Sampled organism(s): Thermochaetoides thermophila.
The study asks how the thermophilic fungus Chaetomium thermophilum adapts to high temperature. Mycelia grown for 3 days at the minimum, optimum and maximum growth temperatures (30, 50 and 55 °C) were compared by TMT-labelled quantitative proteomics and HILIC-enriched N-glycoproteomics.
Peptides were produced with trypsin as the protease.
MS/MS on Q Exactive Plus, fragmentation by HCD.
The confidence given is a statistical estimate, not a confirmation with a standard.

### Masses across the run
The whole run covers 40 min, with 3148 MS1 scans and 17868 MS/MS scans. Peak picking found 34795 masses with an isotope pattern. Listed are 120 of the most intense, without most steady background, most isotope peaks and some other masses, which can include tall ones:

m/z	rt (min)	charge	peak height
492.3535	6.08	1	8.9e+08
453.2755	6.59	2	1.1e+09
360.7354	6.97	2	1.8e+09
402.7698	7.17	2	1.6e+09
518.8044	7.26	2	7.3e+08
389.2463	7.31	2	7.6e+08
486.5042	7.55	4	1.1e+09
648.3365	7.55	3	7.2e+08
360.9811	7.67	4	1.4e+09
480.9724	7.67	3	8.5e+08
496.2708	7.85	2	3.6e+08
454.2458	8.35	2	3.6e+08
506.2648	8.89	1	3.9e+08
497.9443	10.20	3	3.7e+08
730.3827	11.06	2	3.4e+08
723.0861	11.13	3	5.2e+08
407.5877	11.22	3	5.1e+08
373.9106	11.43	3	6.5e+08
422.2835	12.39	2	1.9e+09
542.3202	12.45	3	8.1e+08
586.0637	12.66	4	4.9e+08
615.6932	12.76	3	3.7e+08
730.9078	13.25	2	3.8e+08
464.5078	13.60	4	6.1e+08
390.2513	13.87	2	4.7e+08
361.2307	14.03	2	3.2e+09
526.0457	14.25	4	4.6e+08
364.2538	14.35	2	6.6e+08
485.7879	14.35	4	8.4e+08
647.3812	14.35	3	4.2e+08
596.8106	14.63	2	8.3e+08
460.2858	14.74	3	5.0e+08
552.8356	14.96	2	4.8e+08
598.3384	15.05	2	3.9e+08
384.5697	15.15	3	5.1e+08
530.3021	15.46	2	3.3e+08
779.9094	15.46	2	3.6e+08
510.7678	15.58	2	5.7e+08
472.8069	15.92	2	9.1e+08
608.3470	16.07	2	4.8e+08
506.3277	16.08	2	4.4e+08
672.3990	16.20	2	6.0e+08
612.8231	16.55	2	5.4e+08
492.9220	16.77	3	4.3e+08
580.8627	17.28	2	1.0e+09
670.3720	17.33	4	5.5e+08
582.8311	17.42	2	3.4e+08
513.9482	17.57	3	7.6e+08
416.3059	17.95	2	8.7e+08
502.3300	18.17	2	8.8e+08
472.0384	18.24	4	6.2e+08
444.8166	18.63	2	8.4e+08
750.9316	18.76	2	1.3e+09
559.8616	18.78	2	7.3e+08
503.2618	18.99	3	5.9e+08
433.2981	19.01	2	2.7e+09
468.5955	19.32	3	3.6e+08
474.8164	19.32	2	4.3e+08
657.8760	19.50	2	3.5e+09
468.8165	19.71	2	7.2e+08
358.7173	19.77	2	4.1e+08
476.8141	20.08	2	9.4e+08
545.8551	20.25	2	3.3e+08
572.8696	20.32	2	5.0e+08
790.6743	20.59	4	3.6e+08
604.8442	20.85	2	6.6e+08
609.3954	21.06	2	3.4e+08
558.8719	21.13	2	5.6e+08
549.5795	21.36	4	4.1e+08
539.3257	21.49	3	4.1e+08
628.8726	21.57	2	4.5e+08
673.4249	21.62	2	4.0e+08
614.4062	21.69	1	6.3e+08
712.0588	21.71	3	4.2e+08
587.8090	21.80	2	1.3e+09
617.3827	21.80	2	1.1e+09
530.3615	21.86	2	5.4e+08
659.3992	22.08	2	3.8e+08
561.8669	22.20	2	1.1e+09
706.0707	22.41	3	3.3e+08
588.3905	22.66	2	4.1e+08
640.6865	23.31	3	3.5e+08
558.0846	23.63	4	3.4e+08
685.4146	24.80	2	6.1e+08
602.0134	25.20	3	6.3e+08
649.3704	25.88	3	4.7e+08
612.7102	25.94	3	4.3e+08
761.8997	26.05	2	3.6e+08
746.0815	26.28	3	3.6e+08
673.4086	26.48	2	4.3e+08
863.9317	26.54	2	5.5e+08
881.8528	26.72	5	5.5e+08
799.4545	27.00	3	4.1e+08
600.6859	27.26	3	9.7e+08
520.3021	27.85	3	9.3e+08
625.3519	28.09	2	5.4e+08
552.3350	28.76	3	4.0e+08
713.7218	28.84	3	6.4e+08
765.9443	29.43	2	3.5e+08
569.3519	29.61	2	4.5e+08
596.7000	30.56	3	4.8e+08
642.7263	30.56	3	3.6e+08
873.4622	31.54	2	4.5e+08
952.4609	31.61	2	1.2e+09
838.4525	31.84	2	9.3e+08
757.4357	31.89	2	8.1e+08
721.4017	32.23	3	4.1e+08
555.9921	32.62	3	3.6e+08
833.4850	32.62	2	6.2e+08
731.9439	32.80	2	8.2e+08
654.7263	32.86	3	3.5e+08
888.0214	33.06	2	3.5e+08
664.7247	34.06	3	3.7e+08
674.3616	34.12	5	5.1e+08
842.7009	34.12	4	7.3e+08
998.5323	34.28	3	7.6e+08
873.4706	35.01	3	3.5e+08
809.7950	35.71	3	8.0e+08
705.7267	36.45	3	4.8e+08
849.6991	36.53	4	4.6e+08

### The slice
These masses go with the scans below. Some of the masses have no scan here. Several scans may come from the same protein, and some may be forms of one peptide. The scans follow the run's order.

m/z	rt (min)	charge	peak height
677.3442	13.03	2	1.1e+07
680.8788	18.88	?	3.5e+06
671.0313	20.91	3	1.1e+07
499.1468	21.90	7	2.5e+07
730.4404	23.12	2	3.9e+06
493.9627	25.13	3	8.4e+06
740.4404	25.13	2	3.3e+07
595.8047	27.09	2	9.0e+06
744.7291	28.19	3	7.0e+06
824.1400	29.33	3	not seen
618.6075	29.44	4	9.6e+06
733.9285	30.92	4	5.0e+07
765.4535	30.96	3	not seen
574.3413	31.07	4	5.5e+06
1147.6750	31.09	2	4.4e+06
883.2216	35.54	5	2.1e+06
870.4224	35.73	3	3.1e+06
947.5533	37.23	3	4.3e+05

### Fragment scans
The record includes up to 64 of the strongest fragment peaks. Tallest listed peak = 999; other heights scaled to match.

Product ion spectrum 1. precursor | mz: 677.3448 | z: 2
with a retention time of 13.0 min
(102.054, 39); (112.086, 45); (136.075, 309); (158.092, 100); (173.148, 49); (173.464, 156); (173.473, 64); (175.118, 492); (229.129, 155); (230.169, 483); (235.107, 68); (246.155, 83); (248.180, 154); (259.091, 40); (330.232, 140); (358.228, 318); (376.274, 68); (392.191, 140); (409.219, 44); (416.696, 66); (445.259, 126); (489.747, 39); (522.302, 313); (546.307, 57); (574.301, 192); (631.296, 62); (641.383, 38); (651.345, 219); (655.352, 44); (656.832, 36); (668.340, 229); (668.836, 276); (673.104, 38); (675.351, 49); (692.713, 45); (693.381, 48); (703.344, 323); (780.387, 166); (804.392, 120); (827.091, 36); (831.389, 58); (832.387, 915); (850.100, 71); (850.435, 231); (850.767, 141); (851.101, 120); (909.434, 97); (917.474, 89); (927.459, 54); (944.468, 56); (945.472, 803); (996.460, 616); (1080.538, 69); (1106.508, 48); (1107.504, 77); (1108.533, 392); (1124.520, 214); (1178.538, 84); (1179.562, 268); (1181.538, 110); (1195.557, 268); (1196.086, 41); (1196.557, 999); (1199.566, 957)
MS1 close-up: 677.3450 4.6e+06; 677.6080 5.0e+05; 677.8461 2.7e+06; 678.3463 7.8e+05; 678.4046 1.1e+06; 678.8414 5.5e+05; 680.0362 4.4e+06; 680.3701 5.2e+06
Peak labels:
imm. E	102.05
imm. R-NH3	112.09
imm. Y	136.08
y1-NH3	158.09
y1	175.12
y2-NH3	229.13
tag ion	230.17
YA internal	235.11
y2	246.16
EE internal	259.09
a1	330.23
b1	358.23
y3-NH3	392.19
y3	409.22
b2	445.26
y4	522.30
a3	546.31
b3	574.30
y5	651.35
p-H2O²⁺	668.34
p-NH3²⁺	668.84
a4	675.35
b4	703.34
y6	780.39
a5	804.39
b5	832.39
y7	909.43
a6	917.47
b6-H2O	927.46
b6	945.47
y8	996.46
a7	1080.54
b7	1108.53
b8	1179.56
Best candidate: (+229.16)-QSEEELYAR (confident)
Protein: Septin-like protein (CTHT_0032480, G0S572, Chaetomium thermophilum)

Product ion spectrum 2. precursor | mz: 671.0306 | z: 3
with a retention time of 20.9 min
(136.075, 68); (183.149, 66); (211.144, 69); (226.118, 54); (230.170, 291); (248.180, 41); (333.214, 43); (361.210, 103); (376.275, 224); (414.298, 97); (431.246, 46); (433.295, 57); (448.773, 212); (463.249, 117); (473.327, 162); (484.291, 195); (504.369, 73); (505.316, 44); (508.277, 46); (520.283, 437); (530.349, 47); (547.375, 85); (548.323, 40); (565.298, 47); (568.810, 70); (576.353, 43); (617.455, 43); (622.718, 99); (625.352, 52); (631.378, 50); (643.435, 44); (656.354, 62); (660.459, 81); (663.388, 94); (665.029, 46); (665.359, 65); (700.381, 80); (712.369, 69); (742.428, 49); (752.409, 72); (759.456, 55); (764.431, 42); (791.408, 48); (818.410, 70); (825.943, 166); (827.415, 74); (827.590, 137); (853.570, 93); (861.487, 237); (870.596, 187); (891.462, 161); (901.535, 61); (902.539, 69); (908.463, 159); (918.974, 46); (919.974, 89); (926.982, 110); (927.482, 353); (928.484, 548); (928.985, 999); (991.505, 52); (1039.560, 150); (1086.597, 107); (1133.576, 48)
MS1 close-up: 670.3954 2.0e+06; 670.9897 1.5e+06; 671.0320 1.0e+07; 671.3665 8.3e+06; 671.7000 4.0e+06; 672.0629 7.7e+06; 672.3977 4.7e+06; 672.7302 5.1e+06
Peak labels:
tag ion	230.17
a1	333.21
b1	361.21
y1	376.28
y6²⁺	431.25
b6²⁺	463.25
y2	505.32
b2	508.28
b3	565.30
y3	576.35
y4	663.39
p-H2O³⁺	665.03
p-NH3³⁺	665.36
b4	712.37
y12²⁺	752.41
y5	764.43
b13²⁺	818.41
y13²⁺	825.94
y6	861.49
b6-NH3	908.46
y8	1086.60
b8-NH3	1133.58
Best candidate: (+229.16)-MFGFGRPQPTSAEK(+229.16) (confident)
Protein: Mitochondrial import inner membrane translocase subunit (CTHT_0073580, G0SHW2, Chaetomium thermophilum)

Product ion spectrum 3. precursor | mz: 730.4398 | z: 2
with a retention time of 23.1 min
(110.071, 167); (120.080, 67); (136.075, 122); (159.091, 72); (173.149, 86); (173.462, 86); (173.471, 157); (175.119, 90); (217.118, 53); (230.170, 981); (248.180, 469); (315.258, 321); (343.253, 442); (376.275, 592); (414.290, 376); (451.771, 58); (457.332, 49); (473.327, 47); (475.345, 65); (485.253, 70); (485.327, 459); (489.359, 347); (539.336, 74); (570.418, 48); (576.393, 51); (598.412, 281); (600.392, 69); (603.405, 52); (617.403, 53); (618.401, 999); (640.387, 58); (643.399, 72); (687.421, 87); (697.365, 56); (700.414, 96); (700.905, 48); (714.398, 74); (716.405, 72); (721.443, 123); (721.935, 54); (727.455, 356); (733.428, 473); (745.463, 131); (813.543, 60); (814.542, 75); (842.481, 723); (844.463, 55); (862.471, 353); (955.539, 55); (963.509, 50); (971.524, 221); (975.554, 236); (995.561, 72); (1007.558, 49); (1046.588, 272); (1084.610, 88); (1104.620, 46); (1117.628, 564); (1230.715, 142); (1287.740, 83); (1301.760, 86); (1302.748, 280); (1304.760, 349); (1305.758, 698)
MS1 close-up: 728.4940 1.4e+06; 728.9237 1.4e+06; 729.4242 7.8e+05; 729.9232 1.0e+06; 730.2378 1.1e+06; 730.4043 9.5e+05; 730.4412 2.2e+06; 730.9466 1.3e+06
Peak labels:
tag ion	230.17
a1	315.26
b1	343.25
y1	376.28
b2	414.29
a3	457.33
b3	485.33
y2	489.36
a4	570.42
b4	598.41
y3-H2O	600.39
y3	618.40
y4-NH3	716.41
p-H2O²⁺	721.44
b5	727.46
y4	733.43
b6	842.48
y5-H2O	844.46
y5	862.47
b7	971.52
y6	975.55
y7	1046.59
b8	1084.61
y8	1117.63
Best candidate: (+229.16)-IAAIEN(+0.98)ELK(+229.16) (confident)
Protein: Mitochondrial import inner membrane translocase subunit (CTHT_0073580, G0SHW2, Chaetomium thermophilum)

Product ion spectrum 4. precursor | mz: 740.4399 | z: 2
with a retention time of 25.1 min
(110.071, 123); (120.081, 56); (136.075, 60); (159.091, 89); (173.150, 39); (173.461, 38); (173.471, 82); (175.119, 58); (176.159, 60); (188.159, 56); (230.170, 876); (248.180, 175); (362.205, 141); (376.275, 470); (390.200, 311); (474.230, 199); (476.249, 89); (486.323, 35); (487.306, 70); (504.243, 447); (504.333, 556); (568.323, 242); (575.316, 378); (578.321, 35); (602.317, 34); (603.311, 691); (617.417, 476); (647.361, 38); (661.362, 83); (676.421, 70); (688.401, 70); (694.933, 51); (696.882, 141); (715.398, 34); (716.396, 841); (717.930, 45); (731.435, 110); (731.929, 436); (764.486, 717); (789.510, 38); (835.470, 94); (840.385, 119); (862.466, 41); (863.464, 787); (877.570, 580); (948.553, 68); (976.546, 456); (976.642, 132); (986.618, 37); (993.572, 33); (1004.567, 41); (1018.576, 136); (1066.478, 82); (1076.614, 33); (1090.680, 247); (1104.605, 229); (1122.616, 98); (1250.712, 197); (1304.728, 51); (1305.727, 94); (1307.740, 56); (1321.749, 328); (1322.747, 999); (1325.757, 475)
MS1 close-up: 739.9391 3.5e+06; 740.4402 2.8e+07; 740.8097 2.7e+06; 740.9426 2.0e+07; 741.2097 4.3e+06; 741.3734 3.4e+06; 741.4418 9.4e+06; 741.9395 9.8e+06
Peak labels:
imm. F	120.08
tag ion	230.17
a1	362.21
y1	376.28
b1	390.20
a2	476.25
y2-H2O	486.32
y2-NH3	487.31
b2	504.24
y2	504.33
a3	575.32
b3	603.31
y3	617.42
a4	688.40
b4	716.40
p-H2O²⁺	731.44
p-NH3²⁺	731.93
y4	764.49
a5	835.47
b5	863.46
y5	877.57
a6	948.55
b6	976.55
y6	976.64
a7	1076.61
y7	1090.68
b7	1104.61
Best candidate: (+229.16)-C(+57.02)NVLFIQK(+229.16) (confident)
Protein: T-complex protein 1 subunit delta (CTHT_0054460, G0SBR0, Chaetomium thermophilum)
Probable second peptide in the scan: (+229.16)-VLSFINDHPEPGPDPSDR [z=3] - y1 175.12, y4 474.23, b4 676.42, b5 789.51, y8 840.39, b7 1018.58, y10 1066.48

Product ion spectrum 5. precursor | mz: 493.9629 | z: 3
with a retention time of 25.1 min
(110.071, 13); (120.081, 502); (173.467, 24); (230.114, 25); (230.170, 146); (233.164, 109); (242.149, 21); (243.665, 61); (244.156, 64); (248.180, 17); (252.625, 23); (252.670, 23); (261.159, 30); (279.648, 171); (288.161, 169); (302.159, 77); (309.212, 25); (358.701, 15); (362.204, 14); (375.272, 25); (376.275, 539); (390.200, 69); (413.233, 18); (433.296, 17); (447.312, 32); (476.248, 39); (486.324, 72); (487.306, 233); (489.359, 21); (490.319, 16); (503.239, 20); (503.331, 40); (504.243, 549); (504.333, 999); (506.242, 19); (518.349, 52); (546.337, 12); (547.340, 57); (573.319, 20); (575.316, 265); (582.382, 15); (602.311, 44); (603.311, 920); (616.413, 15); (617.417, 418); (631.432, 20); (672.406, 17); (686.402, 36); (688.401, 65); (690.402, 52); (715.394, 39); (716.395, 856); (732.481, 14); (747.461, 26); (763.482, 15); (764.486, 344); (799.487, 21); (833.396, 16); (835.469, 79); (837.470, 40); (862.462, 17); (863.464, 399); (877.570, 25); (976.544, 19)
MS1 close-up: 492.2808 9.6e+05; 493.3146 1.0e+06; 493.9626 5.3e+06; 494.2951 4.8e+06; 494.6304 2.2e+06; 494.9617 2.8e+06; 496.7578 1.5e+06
The same neutral mass as scan 4, in a different charge state and at about the same time. The peaks in common include scan 4's b4, b5, b6, y1, y2, y3, y4 and y5.
Peak labels:
imm. F	120.08
tag ion	230.17
LF-CO internal	233.16
IQ internal	242.15
y2-NH3²⁺	244.16
y2²⁺	252.67
LF internal	261.16
y3²⁺	309.21
a1	362.20
y1	376.28
b1	390.20
a2	476.25
y2-H2O	486.32
y2-NH3	487.31
b2	504.24
y2	504.33
a3	575.32
b3	603.31
y3	617.42
a4	688.40
b4	716.40
y4-NH3	747.46
y4	764.49
a5	835.47
b5	863.46
y5	877.57
b6	976.54
Best candidate: (+229.16)-C(+57.02)NVLFIQK(+229.16) (confident)
Protein: T-complex protein 1 subunit delta (CTHT_0054460, G0SBR0, Chaetomium thermophilum)

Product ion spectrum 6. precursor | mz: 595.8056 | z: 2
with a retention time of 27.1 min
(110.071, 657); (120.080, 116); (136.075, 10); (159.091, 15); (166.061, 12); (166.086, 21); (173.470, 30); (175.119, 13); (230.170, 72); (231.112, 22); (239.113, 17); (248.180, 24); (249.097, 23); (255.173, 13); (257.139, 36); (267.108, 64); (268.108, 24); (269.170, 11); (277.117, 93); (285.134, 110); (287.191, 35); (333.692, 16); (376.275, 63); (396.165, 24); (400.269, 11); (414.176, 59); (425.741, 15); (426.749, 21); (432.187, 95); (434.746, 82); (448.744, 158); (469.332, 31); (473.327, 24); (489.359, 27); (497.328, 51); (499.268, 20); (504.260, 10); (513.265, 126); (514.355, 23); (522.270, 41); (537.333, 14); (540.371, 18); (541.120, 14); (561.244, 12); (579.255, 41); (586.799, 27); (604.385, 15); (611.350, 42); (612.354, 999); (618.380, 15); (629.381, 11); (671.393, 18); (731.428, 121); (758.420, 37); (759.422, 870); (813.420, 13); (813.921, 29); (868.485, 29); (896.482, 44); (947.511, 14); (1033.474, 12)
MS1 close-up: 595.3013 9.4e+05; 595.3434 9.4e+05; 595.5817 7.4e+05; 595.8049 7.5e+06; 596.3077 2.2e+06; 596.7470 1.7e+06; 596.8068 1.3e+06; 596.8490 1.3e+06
Peak labels:
imm. H	110.07
imm. F	120.08
y1	166.09
tag ion	230.17
HE-CO internal	239.11
HE-H2O internal	249.10
FH-CO internal	257.14
HE internal	267.11
y2-H2O	277.12
FH internal	285.13
b1	287.19
y3-H2O	414.18
y3	432.19
b6²⁺	448.74
a3	469.33
b3	497.33
b7-H2O²⁺	504.26
b7²⁺	513.27
y4-H2O	561.24
y4	579.26
p-H2O²⁺	586.80
b4	612.35
a5	731.43
b5	759.42
a6	868.49
b6	896.48
Best candidate: (+229.16)-GPIDFHEF (confident)
Protein: Putative mitochondrial peroxiredoxin prx1 protein (CTHT_0047710, G0SAT5, Chaetomium thermophilum)

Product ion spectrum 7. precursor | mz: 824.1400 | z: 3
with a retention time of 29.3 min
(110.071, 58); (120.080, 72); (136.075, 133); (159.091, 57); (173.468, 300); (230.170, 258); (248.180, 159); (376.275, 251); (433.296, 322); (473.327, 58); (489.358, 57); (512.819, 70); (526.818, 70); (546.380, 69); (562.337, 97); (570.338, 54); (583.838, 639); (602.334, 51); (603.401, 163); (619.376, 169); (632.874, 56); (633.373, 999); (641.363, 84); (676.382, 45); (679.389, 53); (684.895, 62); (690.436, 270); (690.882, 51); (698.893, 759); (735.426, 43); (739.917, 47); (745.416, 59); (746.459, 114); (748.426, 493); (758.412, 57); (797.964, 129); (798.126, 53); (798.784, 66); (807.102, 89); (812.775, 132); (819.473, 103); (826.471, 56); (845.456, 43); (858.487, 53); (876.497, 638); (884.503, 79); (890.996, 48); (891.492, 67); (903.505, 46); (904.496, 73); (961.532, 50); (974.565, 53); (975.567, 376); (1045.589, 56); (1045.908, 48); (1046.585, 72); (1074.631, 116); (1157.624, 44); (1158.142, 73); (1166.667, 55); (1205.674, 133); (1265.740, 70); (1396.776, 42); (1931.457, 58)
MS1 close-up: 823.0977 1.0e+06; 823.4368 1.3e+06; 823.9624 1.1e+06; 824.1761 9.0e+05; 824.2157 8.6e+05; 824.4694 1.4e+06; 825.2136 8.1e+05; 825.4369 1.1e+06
Peak labels:
imm. F	120.08
tag ion	230.17
y1	376.28
y2	433.30
b5²⁺	526.82
y3	546.38
b6²⁺	583.84
y4	603.40
b7²⁺	633.37
y5	690.44
b8²⁺	698.89
b9-NH3²⁺	739.92
b9²⁺	748.43
b10²⁺	797.96
y6	819.47
b11²⁺	826.47
y7-H2O	858.49
y7	876.50
b12²⁺	891.00
b12²⁺ M+1	891.49
y8	975.57
y9	1074.63
b6	1166.67
y10	1205.67
b7	1265.74
b8	1396.78
Best candidate: (+229.16)-K(+229.16)GFNFNVMVVGESGLGK(+229.16) (confident)
Protein: Septin-like protein (CTHT_0032480, G0S572, Chaetomium thermophilum)

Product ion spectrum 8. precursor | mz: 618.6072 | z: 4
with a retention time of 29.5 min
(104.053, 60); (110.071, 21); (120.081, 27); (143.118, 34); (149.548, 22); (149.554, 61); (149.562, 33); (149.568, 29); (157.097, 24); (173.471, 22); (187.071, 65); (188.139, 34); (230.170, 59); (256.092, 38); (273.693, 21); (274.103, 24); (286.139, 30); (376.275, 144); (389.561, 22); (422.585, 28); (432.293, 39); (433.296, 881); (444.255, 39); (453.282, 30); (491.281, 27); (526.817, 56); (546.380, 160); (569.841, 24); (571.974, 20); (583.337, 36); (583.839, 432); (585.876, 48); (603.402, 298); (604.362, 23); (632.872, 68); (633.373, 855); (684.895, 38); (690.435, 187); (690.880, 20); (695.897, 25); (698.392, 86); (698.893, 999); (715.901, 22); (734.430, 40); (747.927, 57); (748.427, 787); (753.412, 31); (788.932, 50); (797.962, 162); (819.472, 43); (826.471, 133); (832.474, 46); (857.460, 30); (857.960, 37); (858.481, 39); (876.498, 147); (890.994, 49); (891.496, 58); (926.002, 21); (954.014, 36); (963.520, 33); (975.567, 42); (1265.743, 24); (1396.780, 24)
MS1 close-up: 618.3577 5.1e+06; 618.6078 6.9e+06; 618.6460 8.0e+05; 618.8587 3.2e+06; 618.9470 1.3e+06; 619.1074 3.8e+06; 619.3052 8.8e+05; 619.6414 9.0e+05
Peak labels:
imm. M	104.05
imm. F	120.08
VG internal	157.10
GE internal	187.07
tag ion	230.17
GES-H2O internal	256.09
y3²⁺	273.69
GES internal	274.10
VGE internal	286.14
y1	376.28
y2	433.30
b4²⁺	453.28
b5²⁺	526.82
y3	546.38
b6²⁺	583.84
y4	603.40
b7²⁺	633.37
y5	690.44
b8²⁺	698.89
b9²⁺	748.43
b10²⁺	797.96
y6	819.47
b11²⁺	826.47
y7-H2O	858.48
y7	876.50
b12²⁺	890.99
b12²⁺ M+1	891.50
b13-NH3²⁺	926.00
b14-H2O²⁺	954.01
y8	975.57
b7	1265.74
b8	1396.78
Best candidate: (+229.16)-K(+229.16)GFNFNVMVVGESGLGK(+229.16) selected as M+1 (confident)
Protein: Septin-like protein (CTHT_0032480, G0S572, Chaetomium thermophilum)

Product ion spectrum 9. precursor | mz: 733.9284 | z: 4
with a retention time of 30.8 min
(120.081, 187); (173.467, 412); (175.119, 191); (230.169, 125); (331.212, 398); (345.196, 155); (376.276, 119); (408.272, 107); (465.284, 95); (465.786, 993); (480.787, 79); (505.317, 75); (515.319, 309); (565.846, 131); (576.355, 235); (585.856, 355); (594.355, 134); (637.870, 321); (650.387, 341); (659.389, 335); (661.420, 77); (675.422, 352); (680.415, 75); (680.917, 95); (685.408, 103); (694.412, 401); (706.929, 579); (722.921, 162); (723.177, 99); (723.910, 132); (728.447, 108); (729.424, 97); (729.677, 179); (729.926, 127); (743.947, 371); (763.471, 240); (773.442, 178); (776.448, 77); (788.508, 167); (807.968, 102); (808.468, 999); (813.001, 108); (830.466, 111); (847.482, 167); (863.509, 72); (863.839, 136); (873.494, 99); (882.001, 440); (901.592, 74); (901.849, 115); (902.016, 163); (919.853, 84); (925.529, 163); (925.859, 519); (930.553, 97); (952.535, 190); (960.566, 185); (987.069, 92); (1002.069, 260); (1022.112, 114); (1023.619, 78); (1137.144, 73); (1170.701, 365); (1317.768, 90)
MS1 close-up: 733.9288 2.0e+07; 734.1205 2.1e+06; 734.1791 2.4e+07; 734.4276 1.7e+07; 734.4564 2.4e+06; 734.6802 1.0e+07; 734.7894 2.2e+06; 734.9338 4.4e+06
Peak labels: none
Best candidate: unknown

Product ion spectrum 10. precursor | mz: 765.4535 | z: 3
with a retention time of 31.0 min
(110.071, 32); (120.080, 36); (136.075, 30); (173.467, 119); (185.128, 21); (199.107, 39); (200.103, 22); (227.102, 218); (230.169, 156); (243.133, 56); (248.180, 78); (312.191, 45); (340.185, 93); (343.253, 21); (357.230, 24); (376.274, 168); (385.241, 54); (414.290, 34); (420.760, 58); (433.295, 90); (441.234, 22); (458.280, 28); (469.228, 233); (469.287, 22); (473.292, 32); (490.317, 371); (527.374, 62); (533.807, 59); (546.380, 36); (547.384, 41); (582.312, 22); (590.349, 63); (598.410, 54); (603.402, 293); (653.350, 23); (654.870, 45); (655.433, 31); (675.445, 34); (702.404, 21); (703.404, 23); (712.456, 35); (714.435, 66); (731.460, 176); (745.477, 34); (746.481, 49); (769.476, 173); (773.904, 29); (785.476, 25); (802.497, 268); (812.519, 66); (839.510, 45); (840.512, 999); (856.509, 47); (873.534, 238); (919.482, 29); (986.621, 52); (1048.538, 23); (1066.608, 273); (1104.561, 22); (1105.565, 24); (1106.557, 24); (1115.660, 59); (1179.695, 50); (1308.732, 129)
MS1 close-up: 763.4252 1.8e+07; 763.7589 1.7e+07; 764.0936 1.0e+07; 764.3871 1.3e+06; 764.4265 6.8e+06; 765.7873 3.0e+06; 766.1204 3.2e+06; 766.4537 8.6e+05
Peak labels:
IA internal	185.13
PE-CO internal	199.11
AQ internal	200.10
PE internal	227.10
tag ion	230.17
EI internal	243.13
PEI internal	340.19
y1	376.27
b2	414.29
PEIE internal	469.23
y2-NH3	473.29
y2	490.32
b3	527.37
PEIEI internal	582.31
b4	598.41
y3	603.40
PEIEIA internal	653.35
b5	655.43
b6	712.46
y4-NH3	714.44
y4	731.46
b7	769.48
y5-NH3	785.48
y5	802.50
a8	812.52
b8	840.51
y6-NH3	856.51
y6	873.53
y7	986.62
b10	1066.61
y8	1115.66
b11	1179.70
b12	1308.73
Best candidate: (+229.16)-ALIAGGGAPEIEIAAQLNK(+229.16) (confident)
Protein: T-complex protein 1 subunit delta (CTHT_0054460, G0SBR0, Chaetomium thermophilum)

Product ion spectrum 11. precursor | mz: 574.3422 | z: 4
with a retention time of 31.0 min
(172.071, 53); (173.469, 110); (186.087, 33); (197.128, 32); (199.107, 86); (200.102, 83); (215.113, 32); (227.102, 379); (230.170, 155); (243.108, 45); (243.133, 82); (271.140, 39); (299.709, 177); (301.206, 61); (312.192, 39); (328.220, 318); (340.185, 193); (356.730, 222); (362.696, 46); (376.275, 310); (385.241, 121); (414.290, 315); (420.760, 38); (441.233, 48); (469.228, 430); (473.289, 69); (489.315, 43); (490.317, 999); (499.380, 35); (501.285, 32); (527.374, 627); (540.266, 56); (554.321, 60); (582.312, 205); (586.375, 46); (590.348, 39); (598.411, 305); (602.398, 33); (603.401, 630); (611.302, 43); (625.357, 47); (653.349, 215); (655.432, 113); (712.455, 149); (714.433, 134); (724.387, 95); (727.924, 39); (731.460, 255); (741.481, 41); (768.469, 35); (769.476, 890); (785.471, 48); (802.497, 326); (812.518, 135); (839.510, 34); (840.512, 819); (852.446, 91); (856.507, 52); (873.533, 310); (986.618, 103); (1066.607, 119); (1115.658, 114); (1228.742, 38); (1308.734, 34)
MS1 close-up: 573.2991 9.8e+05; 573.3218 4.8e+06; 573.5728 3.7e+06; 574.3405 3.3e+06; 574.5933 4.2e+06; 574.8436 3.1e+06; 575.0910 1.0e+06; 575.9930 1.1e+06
Same neutral mass as scan 10, in a different charge state and at about the same time. Recurring here: scan 10's y1, y2, y3, y4, y5, y6, y7 and y8.
Peak labels:
GGG internal	172.07
AGG internal	186.09
PE-CO internal	199.11
AQ internal	200.10
PE internal	227.10
tag ion	230.17
AGGG internal	243.11
EI internal	243.13
AAQ internal	271.14
b1	301.21
PEI internal	340.19
y1	376.28
b2	414.29
PEIE internal	469.23
y2-NH3	473.29
y2	490.32
a3	499.38
b3	527.37
PEIEI internal	582.31
y3-NH3	586.38
b4	598.41
y3	603.40
PEIEIA internal	653.35
b5	655.43
b6	712.46
y4-NH3	714.43
y11²⁺	727.92
y4	731.46
a7	741.48
b7	769.48
y5-NH3	785.47
y5	802.50
a8	812.52
b8	840.51
y6-NH3	856.51
y6	873.53
y7	986.62
b10	1066.61
y8	1115.66
y9	1228.74
b12	1308.73
Best candidate: (+229.16)-ALIAGGGAPEIEIAAQLNK(+229.16) (confident)
Protein: T-complex protein 1 subunit delta (CTHT_0054460, G0SBR0, Chaetomium thermophilum)

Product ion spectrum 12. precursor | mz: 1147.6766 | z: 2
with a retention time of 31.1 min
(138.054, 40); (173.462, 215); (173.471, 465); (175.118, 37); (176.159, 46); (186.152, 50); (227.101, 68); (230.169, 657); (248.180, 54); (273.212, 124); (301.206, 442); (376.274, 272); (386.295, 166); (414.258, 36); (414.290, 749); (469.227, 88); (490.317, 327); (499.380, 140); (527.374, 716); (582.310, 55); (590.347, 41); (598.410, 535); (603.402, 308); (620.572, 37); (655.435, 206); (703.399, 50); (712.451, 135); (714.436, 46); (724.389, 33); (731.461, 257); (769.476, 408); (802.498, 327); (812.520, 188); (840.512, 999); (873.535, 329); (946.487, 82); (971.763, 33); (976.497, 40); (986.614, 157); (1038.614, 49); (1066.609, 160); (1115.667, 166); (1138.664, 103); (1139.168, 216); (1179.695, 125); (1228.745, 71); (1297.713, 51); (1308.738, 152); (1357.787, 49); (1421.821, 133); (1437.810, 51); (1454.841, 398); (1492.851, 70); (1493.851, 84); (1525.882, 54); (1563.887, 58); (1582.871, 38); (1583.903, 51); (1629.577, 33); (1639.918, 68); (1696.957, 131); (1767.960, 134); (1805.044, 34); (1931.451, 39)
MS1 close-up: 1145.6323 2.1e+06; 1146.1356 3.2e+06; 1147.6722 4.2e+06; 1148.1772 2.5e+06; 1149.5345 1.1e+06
The same neutral mass as scan 10, in a different charge state and at about the same time. The peaks in common include that scan's y1, y2, y3, y4, y5, y6, y7 and y8.
Peak labels:
PE internal	227.10
tag ion	230.17
a1	273.21
b1	301.21
y1	376.27
a2	386.30
b2	414.29
PEIE internal	469.23
y2	490.32
a3	499.38
b3	527.37
PEIEI internal	582.31
b4	598.41
y3	603.40
b5	655.44
b6	712.45
y4-NH3	714.44
y4	731.46
b7	769.48
y5	802.50
a8	812.52
b8	840.51
y6	873.54
y7	986.61
a10	1038.61
b10	1066.61
y8	1115.67
p-H2O²⁺	1138.66
p-NH3²⁺	1139.17
b11	1179.70
y9	1228.75
b12	1308.74
y10	1357.79
b13	1421.82
y11-NH3	1437.81
y11	1454.84
b14	1492.85
b14 M+1	1493.85
y12	1525.88
b15	1563.89
y14	1639.92
y15	1696.96
y16	1767.96
b17	1805.04
Best candidate: (+229.16)-ALIAGGGAPEIEIAAQLNK(+229.16) (confident)
Protein: T-complex protein 1 subunit delta (CTHT_0054460, G0SBR0, Chaetomium thermophilum)

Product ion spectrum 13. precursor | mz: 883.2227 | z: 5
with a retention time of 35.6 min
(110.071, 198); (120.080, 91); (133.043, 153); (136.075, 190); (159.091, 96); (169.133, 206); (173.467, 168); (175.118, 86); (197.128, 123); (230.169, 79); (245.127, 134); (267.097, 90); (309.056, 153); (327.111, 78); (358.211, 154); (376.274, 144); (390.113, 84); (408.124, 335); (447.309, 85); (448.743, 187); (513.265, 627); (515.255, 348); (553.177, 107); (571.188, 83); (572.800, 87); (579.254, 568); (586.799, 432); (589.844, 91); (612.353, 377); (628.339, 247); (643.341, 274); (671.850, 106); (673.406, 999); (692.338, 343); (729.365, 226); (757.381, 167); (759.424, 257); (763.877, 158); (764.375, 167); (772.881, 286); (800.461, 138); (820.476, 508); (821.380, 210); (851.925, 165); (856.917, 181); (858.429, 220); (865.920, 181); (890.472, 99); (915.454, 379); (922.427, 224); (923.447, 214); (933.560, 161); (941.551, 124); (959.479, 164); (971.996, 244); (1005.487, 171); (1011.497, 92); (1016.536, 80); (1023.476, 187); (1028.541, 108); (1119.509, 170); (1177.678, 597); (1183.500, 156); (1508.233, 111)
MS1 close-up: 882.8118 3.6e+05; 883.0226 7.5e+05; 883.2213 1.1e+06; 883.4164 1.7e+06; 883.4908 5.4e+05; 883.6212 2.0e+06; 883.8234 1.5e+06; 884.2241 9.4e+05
Peak labels:
imm. H	110.07
imm. F	120.08
imm. C(cam)	133.04
imm. Y	136.08
imm. W	159.09
PV-CO internal	169.13
y1	175.12
PV internal	197.13
tag ion	230.17
b6²⁺	448.74
b7²⁺	513.27
y5-CH4SO	515.26
y5	579.25
b8²⁺	586.80
b4	612.35
y6-CH4SO	628.34
b9²⁺	643.34
b10²⁺	671.85
y6	692.34
b11²⁺	729.37
y7-CH4SO	757.38
b5	759.42
b12-H2O²⁺	763.88
b12-H2O²⁺ M+1	764.38
b12²⁺	772.88
y7	821.38
b13-H2O²⁺	856.92
y8-CH4SO	858.43
b13²⁺	865.92
b14²⁺	915.45
y8	922.43
b22³⁺	923.45
y9-CH4SO	959.48
b15²⁺	972.00
b24³⁺	1011.50
y9	1023.48
b16²⁺	1028.54
y10-CH4SO	1119.51
y10	1183.50
Best candidate: (+229.16)-GPIDFHEFIGDSWVILFSHPEDYTPVC(+57.02)TTELGEM(+15.99)AR selected as M+1 (confident)
Protein: Putative mitochondrial peroxiredoxin prx1 protein (CTHT_0047710, G0SAT5, Chaetomium thermophilum)

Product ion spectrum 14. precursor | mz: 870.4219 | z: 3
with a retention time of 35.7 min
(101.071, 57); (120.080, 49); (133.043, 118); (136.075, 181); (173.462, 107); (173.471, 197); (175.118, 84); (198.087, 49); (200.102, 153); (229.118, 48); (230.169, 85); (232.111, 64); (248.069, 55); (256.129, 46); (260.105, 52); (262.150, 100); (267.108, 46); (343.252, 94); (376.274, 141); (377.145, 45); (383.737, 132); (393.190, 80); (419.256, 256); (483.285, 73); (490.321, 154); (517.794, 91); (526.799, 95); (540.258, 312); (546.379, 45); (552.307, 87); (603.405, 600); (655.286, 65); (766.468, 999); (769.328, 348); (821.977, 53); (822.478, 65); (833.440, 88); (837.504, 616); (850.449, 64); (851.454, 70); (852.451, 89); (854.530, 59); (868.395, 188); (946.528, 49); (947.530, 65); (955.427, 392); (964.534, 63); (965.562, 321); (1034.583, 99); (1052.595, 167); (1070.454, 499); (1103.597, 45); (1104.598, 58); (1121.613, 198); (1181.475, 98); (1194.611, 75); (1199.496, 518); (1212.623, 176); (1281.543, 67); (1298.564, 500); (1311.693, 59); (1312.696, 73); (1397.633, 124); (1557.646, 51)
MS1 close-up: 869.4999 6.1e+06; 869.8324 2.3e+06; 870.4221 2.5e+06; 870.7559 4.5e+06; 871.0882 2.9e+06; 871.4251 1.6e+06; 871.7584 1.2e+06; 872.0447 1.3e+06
Peak labels:
imm. Q	101.07
imm. F	120.08
imm. C(cam)	133.04
imm. Y	136.08
y1	175.12
AQ internal	200.10
VE internal	229.12
tag ion	230.17
C(+57.02)V-CO internal	232.11
SC(+57.02) internal	248.07
C(+57.02)V internal	260.11
y2	262.15
b1	343.25
NDF internal	377.15
y3	393.19
b2	490.32
y4	540.26
b3	603.41
y5	655.29
b4	766.47
y6	769.33
b5	837.50
y7	868.40
y8	955.43
b6	965.56
b7-H2O	1034.58
b7	1052.60
y9	1070.45
y10-H2O	1181.48
b8-H2O	1194.61
y10	1199.50
b8	1212.62
y11-NH3	1281.54
y11	1298.56
b9	1311.69
b9 M+1	1312.70
y12	1397.63
Best candidate: (+229.16)-LFLYAQSC(+57.02)VVEDSVNDFMSR (confident)
Protein: MICOS complex subunit (CTHT_0053080, G0SDV0, Chaetomium thermophilum)

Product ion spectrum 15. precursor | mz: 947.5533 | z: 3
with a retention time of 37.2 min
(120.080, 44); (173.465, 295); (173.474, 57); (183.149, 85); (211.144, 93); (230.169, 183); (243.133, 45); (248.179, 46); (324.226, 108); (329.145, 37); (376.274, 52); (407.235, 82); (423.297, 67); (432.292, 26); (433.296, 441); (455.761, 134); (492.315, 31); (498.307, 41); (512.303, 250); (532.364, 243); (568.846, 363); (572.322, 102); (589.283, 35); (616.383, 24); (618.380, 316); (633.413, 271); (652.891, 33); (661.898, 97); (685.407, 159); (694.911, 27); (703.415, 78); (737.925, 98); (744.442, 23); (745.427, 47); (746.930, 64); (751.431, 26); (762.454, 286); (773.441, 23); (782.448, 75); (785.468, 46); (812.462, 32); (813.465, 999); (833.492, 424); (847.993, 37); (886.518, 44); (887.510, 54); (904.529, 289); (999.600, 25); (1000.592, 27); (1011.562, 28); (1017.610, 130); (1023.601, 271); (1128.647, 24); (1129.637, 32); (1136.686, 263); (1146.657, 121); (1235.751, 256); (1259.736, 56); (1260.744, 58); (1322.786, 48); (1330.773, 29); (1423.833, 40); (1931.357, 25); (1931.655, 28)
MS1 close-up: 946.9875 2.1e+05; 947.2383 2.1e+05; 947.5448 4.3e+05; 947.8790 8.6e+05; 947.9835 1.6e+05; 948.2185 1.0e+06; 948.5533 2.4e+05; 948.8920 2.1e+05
Peak labels: none
Best candidate: unassigned

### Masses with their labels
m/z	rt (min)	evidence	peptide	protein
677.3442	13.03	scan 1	(+229.16)-QSEEELYAR	Septin-like protein (G0S572)
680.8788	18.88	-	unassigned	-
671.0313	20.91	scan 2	(+229.16)-MFGFGRPQPTSAEK(+229.16)	Mitochondrial import inner membrane translocase subunit (G0SHW2)
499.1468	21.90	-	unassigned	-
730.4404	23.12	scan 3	(+229.16)-IAAIEN(+0.98)ELK(+229.16)	Mitochondrial import inner membrane translocase subunit (G0SHW2)
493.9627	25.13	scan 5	(+229.16)-C(+57.02)NVLFIQK(+229.16)	T-complex protein 1 subunit delta (G0SBR0)
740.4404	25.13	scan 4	(+229.16)-C(+57.02)NVLFIQK(+229.16)	T-complex protein 1 subunit delta (G0SBR0)
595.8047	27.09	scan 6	(+229.16)-GPIDFHEF	Putative mitochondrial peroxiredoxin prx1 protein (G0SAT5)
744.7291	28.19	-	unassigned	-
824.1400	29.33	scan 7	(+229.16)-K(+229.16)GFNFNVMVVGESGLGK(+229.16)	Septin-like protein (G0S572)
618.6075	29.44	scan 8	(+229.16)-K(+229.16)GFNFNVMVVGESGLGK(+229.16) selected as M+1	Septin-like protein (G0S572)
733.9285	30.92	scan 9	unassigned	-
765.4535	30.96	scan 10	(+229.16)-ALIAGGGAPEIEIAAQLNK(+229.16)	T-complex protein 1 subunit delta (G0SBR0)
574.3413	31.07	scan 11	(+229.16)-ALIAGGGAPEIEIAAQLNK(+229.16)	T-complex protein 1 subunit delta (G0SBR0)
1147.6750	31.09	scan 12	(+229.16)-ALIAGGGAPEIEIAAQLNK(+229.16)	T-complex protein 1 subunit delta (G0SBR0)
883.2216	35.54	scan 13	(+229.16)-GPIDFHEFIGDSWVILFSHPEDYTPVC(+57.02)TTELGEM(+15.99)AR selected as M+1	Putative mitochondrial peroxiredoxin prx1 protein (G0SAT5)
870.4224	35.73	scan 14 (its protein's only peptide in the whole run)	(+229.16)-LFLYAQSC(+57.02)VVEDSVNDFMSR	MICOS complex subunit (G0SDV0) (rests on one peptide)
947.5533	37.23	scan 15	unassigned	-

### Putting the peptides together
- Scans 1, 7 and 8: 2 peptides of Septin-like protein (CTHT_0032480, G0S572, Chaetomium thermophilum). These scans cover residues 204-220 and 532-540 of its 580 residues.
- Scans 2 and 3: 2 peptides of Mitochondrial import inner membrane translocase subunit (CTHT_0073580, G0SHW2, Chaetomium thermophilum). These scans cover residues 1-23 of its 89 residues.
- Scans 4, 5, 10, 11 and 12: 2 peptides of T-complex protein 1 subunit delta (CTHT_0054460, G0SBR0, Chaetomium thermophilum). These scans cover residues 313-320 and 437-455 of its 557 residues.
- Scans 6 and 13: 2 peptides of Putative mitochondrial peroxiredoxin prx1 protein (CTHT_0047710, G0SAT5, Chaetomium thermophilum). These scans cover residues 26-61 of its 225 residues.